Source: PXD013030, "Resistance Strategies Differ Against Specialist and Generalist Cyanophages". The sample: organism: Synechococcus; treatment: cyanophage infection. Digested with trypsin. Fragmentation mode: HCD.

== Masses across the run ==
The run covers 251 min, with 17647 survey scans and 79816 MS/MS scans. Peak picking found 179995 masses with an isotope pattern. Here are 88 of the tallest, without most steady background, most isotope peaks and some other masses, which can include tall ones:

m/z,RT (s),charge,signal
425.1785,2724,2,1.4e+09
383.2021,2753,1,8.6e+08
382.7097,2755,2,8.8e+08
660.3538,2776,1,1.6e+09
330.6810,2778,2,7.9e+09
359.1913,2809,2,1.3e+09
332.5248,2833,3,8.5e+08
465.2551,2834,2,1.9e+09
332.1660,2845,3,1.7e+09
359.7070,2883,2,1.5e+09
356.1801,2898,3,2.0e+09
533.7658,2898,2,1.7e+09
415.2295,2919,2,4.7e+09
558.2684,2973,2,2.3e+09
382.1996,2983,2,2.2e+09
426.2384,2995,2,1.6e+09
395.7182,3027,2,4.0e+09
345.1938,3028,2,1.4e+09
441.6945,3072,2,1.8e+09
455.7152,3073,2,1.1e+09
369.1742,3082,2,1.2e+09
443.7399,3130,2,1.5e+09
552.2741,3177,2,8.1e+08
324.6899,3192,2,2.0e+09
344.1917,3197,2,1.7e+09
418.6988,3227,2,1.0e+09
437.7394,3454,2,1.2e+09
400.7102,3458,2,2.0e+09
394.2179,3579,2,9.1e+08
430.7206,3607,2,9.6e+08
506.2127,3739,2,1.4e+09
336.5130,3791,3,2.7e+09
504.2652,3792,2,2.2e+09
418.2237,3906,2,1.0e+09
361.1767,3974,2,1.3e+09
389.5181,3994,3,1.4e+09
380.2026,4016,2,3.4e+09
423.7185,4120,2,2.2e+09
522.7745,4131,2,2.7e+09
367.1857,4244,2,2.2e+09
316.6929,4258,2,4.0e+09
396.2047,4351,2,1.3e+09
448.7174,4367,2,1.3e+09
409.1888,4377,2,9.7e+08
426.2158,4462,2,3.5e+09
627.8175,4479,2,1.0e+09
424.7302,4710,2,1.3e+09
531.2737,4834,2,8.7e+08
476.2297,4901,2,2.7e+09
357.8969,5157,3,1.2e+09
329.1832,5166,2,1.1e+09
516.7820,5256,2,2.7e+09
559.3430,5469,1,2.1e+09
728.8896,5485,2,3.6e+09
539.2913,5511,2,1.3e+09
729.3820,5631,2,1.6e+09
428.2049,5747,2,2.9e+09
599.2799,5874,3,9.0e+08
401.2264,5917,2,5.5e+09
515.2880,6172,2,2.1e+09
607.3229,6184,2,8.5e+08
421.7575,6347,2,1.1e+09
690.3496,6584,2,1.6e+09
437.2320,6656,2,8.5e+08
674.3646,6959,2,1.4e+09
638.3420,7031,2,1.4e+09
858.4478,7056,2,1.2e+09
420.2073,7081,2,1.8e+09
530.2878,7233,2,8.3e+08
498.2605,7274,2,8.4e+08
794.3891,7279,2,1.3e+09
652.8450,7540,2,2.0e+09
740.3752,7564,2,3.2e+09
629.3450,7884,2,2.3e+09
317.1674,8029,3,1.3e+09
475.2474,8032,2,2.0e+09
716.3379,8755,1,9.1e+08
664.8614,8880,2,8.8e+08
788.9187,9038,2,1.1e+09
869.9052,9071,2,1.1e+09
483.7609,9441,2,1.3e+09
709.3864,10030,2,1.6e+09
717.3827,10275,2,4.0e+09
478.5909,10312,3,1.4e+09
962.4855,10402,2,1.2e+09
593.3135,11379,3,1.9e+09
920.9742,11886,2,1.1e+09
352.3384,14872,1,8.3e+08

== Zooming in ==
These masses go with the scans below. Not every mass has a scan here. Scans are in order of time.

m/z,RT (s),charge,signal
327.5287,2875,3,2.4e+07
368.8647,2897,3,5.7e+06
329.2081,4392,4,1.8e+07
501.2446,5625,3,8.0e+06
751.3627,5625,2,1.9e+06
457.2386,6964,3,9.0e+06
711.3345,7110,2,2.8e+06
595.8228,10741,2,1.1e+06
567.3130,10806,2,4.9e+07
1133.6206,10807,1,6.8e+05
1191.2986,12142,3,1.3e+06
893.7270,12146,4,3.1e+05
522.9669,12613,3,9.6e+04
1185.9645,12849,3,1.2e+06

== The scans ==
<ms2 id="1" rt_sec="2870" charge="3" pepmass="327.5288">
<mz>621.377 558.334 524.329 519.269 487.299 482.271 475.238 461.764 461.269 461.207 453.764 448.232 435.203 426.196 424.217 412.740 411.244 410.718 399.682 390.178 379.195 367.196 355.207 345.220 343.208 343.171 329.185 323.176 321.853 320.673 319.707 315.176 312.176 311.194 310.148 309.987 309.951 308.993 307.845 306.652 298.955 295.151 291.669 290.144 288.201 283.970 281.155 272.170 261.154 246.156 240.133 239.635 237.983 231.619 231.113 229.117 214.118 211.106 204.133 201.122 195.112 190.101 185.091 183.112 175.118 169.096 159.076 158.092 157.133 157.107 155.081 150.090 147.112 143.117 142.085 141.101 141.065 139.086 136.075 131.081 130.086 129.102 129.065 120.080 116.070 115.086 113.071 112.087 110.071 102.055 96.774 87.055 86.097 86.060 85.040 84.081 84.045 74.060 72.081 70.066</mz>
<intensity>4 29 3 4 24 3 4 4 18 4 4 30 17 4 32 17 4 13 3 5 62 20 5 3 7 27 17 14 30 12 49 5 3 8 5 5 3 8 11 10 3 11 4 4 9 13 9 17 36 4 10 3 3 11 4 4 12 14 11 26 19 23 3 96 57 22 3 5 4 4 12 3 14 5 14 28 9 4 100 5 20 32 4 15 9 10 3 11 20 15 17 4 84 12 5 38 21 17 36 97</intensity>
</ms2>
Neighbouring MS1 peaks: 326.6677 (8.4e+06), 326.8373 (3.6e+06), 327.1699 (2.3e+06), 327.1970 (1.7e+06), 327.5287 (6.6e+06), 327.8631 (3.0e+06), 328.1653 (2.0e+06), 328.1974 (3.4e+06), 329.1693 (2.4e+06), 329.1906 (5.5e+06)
Peptide: RGEPLRPR, 0.95
Matched peaks: 175.118: y1, 272.170: y2, 319.707: y5 2+, 412.740: y7 2+, 343.171: b3, 355.207: b6 2+, 157.107: y1-H2O, 158.092: y1-NH3, 411.244: y3-NH3, 524.329: y4-NH3, 621.377: y5-NH3, 311.194: y5-NH3 2+, 315.176: a3, 321.853: prec-NH3 3+, 70.066: imm. P, 84.045: imm. E-H2O, 86.097: imm. L/I, 102.055: imm. E, 112.087: imm. R-NH3

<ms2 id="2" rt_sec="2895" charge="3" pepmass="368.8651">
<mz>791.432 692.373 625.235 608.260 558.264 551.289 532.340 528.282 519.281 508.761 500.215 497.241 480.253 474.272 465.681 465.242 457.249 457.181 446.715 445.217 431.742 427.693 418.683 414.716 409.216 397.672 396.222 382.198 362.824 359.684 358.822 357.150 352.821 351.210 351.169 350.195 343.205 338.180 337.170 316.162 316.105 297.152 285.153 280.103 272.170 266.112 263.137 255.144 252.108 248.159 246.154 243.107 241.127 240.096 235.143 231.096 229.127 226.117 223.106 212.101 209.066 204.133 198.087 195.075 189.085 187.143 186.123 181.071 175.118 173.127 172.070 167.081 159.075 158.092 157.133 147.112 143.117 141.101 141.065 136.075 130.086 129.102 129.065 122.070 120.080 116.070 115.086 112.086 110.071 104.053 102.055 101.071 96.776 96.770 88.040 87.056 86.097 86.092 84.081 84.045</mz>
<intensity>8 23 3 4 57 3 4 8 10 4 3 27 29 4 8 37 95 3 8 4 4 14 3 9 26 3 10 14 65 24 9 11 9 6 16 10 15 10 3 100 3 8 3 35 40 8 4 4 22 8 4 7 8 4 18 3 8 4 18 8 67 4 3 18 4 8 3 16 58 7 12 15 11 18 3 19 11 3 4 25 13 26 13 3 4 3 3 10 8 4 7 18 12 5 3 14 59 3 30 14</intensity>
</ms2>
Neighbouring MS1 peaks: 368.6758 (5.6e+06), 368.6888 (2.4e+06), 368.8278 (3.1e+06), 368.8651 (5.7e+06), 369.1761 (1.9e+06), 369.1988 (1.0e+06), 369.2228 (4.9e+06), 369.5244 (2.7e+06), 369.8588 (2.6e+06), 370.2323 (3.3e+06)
Peptide: AGNAVC(+57.02)K(+57.02)VTK, 0.40; alternatively anything else, 0.60
Matched peaks: 147.112: y1, 248.159: y2, 532.340: y4, 692.373: y5, 791.432: y6, 396.222: y6 2+, 431.742: y7 2+, 129.065: b2, 243.107: b3, 129.102: y1-H2O, 130.086: y1-NH3, 116.070: y2-NH3 2+, 338.180: y5-NH3 2+, 480.253: y8-NH3 2+, 508.761: y9-NH3 2+, 101.071: a2, 84.081: imm. K-NH3, 87.056: imm. N

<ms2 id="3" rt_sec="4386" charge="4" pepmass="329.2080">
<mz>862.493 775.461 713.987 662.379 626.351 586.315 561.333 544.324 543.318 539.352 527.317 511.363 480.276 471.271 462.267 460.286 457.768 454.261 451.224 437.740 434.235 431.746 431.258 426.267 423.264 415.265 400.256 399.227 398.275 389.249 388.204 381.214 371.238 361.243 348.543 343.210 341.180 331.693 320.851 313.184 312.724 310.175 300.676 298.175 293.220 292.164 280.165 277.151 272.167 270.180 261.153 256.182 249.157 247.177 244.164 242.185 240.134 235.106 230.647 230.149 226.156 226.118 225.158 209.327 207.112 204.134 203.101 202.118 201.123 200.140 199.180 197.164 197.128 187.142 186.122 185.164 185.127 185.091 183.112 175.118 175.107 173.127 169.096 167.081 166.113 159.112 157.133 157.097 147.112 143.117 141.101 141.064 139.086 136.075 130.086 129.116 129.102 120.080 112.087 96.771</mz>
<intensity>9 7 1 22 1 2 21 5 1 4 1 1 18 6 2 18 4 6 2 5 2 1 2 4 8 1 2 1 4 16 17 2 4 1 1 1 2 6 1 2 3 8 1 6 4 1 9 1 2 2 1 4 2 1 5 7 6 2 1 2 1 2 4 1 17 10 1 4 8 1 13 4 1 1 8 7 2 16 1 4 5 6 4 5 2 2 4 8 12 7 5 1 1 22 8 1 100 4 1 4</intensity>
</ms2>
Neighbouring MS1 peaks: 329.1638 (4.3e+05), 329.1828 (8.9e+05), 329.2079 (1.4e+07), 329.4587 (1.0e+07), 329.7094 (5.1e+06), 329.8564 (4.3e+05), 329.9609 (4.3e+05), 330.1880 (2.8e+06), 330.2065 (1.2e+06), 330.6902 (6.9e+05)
Peptide: LLKPSITTAK(+57.02)GK, 0.75; alternatively anything else, 0.25
Matched peaks: 147.112: y1, 204.134: y2, 389.249: y3, 460.286: y4, 230.647: y4 2+, 561.333: y5, 662.379: y6, 331.693: y6 2+, 775.461: y7, 862.493: y8, 431.746: y8 2+, 480.276: y9 2+, 544.324: y10 2+, 539.352: b5, 270.180: b5 2+, 129.102: y1-H2O, 130.086: y1-NH3, 186.122: y2-H2O, 371.238: y3-H2O, 543.318: y5-H2O, 272.167: y5-H2O 2+, 471.271: y9-H2O 2+, 199.180: a2, 280.165: internal PSI-H2O, 298.175: internal PSI, 313.184: internal KPS, 426.267: internal LKPS

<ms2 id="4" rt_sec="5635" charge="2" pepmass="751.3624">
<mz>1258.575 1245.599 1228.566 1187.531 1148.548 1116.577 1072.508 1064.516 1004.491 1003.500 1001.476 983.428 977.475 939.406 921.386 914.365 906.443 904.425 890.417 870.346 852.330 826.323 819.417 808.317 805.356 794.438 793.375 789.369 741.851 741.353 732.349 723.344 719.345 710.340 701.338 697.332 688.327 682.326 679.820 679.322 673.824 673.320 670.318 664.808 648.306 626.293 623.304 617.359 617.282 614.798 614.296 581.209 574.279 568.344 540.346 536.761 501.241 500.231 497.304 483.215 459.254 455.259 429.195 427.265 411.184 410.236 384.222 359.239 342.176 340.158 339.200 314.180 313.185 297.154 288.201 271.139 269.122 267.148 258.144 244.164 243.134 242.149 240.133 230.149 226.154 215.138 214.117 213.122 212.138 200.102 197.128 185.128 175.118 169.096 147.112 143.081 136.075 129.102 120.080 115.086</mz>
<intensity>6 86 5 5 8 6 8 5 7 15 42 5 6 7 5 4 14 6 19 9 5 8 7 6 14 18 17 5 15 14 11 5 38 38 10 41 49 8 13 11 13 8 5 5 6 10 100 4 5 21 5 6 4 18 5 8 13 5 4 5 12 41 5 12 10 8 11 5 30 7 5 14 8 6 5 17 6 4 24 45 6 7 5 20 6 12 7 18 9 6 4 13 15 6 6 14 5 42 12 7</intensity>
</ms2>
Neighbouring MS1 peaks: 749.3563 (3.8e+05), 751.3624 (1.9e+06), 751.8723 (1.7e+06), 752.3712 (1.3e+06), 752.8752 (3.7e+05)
Peptide: ELADAPVGYSGHER selected as M+1, 0.85; alternatively anything else, 0.15
Matched peaks: 175.118: y1, 805.356: y7, 904.425: y8, 1001.476: y9, 501.241: y9 2+, 1072.508: y10, 536.761: y10 2+, 1187.531: y11, 1258.575: y12, 243.134: b2, 429.195: b4, 500.231: b5, 411.184: b4-H2O, 215.138: a2, 741.851: prec-H2O 2+, 136.075: imm. Y

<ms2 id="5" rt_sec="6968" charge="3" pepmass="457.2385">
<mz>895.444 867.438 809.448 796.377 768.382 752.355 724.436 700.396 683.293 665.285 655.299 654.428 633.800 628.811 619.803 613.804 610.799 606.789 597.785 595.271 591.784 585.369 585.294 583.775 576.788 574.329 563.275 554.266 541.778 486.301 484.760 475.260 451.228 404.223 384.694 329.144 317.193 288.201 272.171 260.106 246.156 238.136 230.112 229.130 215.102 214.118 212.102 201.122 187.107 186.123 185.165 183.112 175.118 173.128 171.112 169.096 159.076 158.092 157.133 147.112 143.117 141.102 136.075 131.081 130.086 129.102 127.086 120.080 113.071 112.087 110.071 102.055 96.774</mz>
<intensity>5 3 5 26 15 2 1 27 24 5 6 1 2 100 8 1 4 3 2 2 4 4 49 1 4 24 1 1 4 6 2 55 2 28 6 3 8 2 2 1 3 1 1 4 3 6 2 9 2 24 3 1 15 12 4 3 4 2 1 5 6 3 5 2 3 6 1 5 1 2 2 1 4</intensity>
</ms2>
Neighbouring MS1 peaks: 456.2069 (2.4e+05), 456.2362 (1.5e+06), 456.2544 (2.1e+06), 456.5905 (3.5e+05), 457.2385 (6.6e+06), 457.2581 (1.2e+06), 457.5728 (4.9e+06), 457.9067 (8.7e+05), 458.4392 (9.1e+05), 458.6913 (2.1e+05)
Peptide: (+57.02)-VQPGDTLGDIAAR, 0.60; alternatively anything else, 0.40
Matched peaks: 175.118: y1, 246.156: y2, 317.193: y3, 554.266: b5, 655.299: b6, 768.382: b7, 158.092: y1-NH3, 229.130: y2-NH3, 585.294: y6-NH3, 129.102: a1, 451.228: prec-H2O 3+, 112.087: imm. R-NH3

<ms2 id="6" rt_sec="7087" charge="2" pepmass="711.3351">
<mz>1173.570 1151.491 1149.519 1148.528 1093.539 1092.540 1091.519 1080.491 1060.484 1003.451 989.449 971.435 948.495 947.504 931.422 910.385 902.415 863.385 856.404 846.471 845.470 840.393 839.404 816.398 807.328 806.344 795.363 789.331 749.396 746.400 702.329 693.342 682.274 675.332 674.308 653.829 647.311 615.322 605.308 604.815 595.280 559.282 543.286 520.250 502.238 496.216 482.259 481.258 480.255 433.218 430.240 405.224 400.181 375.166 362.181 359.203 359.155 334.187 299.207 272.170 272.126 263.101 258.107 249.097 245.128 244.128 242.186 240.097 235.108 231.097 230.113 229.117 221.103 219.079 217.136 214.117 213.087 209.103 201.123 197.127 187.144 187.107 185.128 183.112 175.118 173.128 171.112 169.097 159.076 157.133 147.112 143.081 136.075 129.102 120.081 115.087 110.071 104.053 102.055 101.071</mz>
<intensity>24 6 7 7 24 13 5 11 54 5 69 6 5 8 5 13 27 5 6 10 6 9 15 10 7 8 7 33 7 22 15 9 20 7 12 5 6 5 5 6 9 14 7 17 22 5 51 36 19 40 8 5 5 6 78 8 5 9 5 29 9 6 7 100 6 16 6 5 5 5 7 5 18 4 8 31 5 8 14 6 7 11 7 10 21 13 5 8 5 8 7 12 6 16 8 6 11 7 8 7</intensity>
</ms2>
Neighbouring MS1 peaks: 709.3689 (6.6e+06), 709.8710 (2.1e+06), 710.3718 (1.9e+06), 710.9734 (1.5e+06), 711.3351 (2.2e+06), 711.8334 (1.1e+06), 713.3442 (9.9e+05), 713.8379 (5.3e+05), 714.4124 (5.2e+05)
Peptide: (-17.03)-QHLASLDDEASPR, 0.99
Matched peaks: 175.118: y1, 272.170: y2, 359.203: y3, 430.240: y4, 559.282: y5, 674.308: y6, 789.331: y7, 902.415: y8, 989.449: y9, 1060.484: y10, 1173.570: y11, 249.097: b2, 362.181: b3, 433.218: b4, 520.250: b5, 863.385: b8, 971.435: y9-H2O, 647.311: y12-NH3 2+, 502.238: b5-H2O, 615.322: b6-H2O, 221.103: a2, 334.187: a3, 405.224: a4, 702.329: prec-H2O 2+, 157.133: internal LA-CO, 159.076: internal AS, 173.128: internal SL-CO, 183.112: internal SL-H2O, 185.128: internal LA, 201.123: internal SL, 229.117: internal LD, 101.071: imm. Q, 102.055: imm. E, 110.071: imm. H

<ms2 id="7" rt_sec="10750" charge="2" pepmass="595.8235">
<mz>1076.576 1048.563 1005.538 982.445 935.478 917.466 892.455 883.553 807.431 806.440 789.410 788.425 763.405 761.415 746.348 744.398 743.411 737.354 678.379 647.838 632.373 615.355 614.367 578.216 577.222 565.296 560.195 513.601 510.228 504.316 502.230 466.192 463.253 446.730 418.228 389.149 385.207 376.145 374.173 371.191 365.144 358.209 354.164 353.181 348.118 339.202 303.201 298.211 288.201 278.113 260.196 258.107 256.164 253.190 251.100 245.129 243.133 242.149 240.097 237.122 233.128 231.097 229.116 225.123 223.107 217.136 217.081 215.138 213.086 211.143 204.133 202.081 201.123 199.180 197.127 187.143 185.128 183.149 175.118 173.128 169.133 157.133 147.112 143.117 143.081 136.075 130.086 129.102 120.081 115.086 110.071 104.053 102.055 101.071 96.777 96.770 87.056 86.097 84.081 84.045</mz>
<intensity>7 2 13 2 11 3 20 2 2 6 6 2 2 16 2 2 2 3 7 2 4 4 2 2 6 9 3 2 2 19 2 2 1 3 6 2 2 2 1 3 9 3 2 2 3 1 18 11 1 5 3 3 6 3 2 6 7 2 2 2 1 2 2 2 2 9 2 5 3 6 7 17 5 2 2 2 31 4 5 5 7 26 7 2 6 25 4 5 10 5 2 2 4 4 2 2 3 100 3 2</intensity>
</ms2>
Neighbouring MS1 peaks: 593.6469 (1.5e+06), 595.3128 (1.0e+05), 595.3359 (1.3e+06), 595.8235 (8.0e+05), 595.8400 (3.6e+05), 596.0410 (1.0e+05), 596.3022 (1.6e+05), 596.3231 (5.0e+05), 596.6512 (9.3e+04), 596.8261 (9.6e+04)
Peptide: no peptide assigned

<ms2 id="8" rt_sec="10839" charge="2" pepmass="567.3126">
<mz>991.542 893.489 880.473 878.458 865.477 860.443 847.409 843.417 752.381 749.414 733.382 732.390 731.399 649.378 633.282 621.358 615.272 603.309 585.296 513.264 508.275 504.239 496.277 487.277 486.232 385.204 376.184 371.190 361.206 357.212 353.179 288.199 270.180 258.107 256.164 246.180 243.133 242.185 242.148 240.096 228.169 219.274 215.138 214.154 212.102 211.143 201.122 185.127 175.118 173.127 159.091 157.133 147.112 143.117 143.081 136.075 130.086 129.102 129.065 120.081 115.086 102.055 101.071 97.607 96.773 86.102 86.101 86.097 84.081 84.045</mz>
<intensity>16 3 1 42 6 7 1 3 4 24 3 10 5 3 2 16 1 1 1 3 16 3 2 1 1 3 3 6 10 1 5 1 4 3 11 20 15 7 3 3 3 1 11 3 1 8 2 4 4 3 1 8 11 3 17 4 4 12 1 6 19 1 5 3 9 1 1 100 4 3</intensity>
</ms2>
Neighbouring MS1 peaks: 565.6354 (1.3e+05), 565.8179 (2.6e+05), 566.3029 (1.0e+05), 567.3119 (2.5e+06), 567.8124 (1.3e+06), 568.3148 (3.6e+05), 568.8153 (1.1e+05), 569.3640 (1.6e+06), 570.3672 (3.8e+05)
Peptide: AAIEQLFDVK, 0.99
Matched peaks: 147.112: y1, 246.180: y2, 361.206: y3, 508.275: y4, 621.358: y5, 749.414: y6, 878.458: y7, 991.542: y8, 496.277: y8 2+, 143.081: b2, 256.164: b3, 385.204: b4, 513.264: b5, 129.102: y1-H2O, 130.086: y1-NH3, 731.399: y6-H2O, 732.390: y6-NH3, 860.443: y7-H2O, 115.086: a2, 228.169: a3, 357.212: a4, 157.133: internal AI-CO, 185.127: internal AI, 214.154: internal QL-CO, 215.138: internal IE-CO, 240.096: internal EQ-H2O, 242.148: internal QL, 243.133: internal IE, 258.107: internal EQ, 353.179: internal IEQ-H2O, 371.190: internal IEQ, 376.184: internal LFD, 504.239: internal QLFD, 84.045: imm. E-H2O, 84.081: imm. K-NH3, 86.097: imm. L/I, 101.071: imm. Q, 102.055: imm. E, 120.081: imm. F

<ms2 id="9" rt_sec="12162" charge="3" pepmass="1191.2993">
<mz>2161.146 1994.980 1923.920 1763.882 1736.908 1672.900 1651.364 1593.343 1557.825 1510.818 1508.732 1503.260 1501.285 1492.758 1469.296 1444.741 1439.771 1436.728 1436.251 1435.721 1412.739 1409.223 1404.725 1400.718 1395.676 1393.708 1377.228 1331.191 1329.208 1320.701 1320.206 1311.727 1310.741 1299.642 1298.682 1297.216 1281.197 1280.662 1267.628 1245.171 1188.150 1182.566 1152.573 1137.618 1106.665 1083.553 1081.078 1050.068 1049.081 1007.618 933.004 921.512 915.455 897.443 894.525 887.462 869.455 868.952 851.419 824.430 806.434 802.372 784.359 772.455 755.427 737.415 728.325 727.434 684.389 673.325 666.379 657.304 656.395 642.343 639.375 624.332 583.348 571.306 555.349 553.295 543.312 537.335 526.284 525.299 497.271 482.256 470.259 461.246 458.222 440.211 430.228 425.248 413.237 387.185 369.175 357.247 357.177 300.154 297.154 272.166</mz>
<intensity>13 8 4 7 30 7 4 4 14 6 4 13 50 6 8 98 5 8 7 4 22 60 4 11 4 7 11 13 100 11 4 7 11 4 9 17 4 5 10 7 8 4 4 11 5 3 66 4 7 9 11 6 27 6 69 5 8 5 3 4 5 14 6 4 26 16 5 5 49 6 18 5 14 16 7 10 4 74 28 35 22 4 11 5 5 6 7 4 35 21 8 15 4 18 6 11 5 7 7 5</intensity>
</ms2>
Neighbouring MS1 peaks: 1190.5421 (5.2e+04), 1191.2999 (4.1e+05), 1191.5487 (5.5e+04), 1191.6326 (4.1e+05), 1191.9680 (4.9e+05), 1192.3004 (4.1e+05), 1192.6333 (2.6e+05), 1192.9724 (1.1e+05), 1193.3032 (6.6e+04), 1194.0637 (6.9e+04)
Peptide: TGLDALIAC(+57.02)PANTLPAQKPEAEGM(+15.99)VIPIEPTPLK, 0.99
Matched peaks: 357.247: y3, 555.349: y5, 894.525: y8, 1007.618: y9, 1310.741: y12, 1439.771: y13, 1510.818: y14, 1736.908: y16, 868.952: y16 2+, 933.004: y17 2+, 2161.146: y20, 1081.078: y20 2+, 1137.618: y21 2+, 1188.150: y22 2+, 1245.171: y23 2+, 1329.208: y25 2+, 1409.223: y26 2+, 1501.285: y28 2+, 1593.343: y30 2+, 387.185: b4, 458.222: b5, 571.306: b6, 684.389: b7, 755.427: b8, 915.455: b9, 1083.553: b11, 1444.741: b28 2+, 537.335: y5-H2O, 1672.900: y16-CH4SO, 1049.081: y20-CH4SO 2+, 1297.216: y25-CH4SO 2+, 1320.206: y25-H2O 2+, 1320.701: y25-NH3 2+, 1377.228: y26-CH4SO 2+, 1400.718: y26-NH3 2+, 1492.758: y28-NH3 2+, 369.175: b4-H2O, 440.211: b5-H2O, 553.295: b6-H2O, 666.379: b7-H2O, 737.415: b8-H2O, 897.443: b9-H2O, 1393.708: b14-H2O, 430.228: a5, 543.312: a6, 656.395: a7, 727.434: a8, 887.462: a9, 297.154: internal PAQ, 300.154: internal LDA, 357.177: internal GLDA, 413.237: internal LDAL, 425.248: internal PAQK, 497.271: internal PANTL, 869.455: y16 2+ M+1

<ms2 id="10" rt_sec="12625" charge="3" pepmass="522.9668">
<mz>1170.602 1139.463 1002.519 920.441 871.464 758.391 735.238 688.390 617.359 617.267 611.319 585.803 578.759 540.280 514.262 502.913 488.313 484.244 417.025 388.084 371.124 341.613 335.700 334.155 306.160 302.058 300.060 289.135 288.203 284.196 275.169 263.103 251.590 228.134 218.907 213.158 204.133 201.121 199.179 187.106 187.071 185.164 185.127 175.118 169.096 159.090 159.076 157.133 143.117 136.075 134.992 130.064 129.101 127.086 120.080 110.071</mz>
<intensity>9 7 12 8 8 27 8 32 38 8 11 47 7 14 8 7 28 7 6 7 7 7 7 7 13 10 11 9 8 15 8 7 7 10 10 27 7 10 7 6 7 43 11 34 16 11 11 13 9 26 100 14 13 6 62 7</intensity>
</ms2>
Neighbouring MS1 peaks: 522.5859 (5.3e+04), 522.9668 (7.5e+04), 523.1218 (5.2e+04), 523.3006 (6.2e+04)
Peptide: unassigned

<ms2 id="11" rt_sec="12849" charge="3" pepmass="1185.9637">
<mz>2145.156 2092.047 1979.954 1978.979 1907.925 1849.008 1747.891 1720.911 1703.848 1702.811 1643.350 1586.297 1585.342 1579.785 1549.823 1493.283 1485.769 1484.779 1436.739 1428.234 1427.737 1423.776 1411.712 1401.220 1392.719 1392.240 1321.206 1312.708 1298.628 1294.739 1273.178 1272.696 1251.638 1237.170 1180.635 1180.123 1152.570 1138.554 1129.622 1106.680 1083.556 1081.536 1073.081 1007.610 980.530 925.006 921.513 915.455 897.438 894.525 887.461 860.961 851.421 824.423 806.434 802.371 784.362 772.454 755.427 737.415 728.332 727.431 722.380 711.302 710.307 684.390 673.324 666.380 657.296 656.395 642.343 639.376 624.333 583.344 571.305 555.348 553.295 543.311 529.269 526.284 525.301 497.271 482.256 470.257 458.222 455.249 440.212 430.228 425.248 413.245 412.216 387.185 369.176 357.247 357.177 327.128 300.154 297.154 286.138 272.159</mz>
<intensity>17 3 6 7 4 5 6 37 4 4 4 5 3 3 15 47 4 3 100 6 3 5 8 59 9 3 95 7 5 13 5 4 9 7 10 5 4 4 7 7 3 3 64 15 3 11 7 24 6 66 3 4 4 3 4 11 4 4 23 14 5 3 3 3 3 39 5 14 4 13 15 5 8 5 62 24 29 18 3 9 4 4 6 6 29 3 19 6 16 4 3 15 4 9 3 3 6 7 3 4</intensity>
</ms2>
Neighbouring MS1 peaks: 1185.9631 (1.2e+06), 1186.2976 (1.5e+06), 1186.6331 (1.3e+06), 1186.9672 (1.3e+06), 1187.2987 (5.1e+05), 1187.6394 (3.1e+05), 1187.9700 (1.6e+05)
Compared with scan 9, this peptide measures about 16.01 Da lighter. Recurring here: scan 9's b7, b8, b9, b11, y3, y5, y8 and y9. Moved by the same mass, divided by the ion's charge: that scan's b28 2+ to 1436.739, y12 to 1294.739, y13 to 1423.776, y16 to 1720.911, y16 2+ to 860.961.
Peptide: TGLDALIAC(+57.02)PANTLPAQKPEAEGMVIPIEPTPLK, 0.99
Matched peaks: 357.247: y3, 555.348: y5, 894.525: y8, 1007.610: y9, 1106.680: y10, 1294.739: y12, 1423.776: y13, 1720.911: y16, 860.961: y16 2+, 1849.008: y17, 925.006: y17 2+, 2145.156: y20, 1073.081: y20 2+, 1129.622: y21 2+, 1237.170: y23 2+, 1272.696: y24 2+, 1321.206: y25 2+, 1401.220: y26 2+, 1493.283: y28 2+, 1585.342: y30 2+, 272.159: b3, 387.185: b4, 458.222: b5, 571.305: b6, 684.390: b7, 755.427: b8, 915.455: b9, 1083.556: b11, 1298.628: b13, 1411.712: b14, 1436.739: b28 2+, 980.530: y18-NH3 2+, 1312.708: y25-NH3 2+, 1392.719: y26-NH3 2+, 1484.779: y28-NH3 2+, 369.176: b4-H2O, 440.212: b5-H2O, 553.295: b6-H2O, 666.380: b7-H2O, 737.415: b8-H2O, 897.438: b9-H2O, 1427.737: b28-H2O 2+, 1428.234: b28-NH3 2+, 430.228: a5, 543.311: a6, 656.395: a7, 727.431: a8, 887.461: a9, 286.138: internal GLD, 297.154: internal PAQ, 300.154: internal LDA, 357.177: internal GLDA, 425.248: internal PAQK, 497.271: internal PANTL

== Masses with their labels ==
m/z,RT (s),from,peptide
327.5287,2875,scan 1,RGEPLRPR
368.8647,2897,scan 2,AGNAVC(+57.02)K(+57.02)VTK (only a guess)
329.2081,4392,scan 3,LLKPSITTAK(+57.02)GK (uncertain)
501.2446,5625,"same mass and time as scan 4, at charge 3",ELADAPVGYSGHER selected as M+1
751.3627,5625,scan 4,ELADAPVGYSGHER selected as M+1
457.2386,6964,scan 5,(+57.02)-VQPGDTLGDIAAR (uncertain)
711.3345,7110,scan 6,(-17.03)-QHLASLDDEASPR
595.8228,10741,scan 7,no label
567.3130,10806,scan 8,AAIEQLFDVK
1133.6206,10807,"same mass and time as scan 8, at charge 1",AAIEQLFDVK
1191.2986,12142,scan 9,TGLDALIAC(+57.02)PANTLPAQKPEAEGM(+15.99)VIPIEPTPLK
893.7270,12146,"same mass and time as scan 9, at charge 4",TGLDALIAC(+57.02)PANTLPAQKPEAEGM(+15.99)VIPIEPTPLK
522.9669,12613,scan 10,no label
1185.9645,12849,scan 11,TGLDALIAC(+57.02)PANTLPAQKPEAEGMVIPIEPTPLK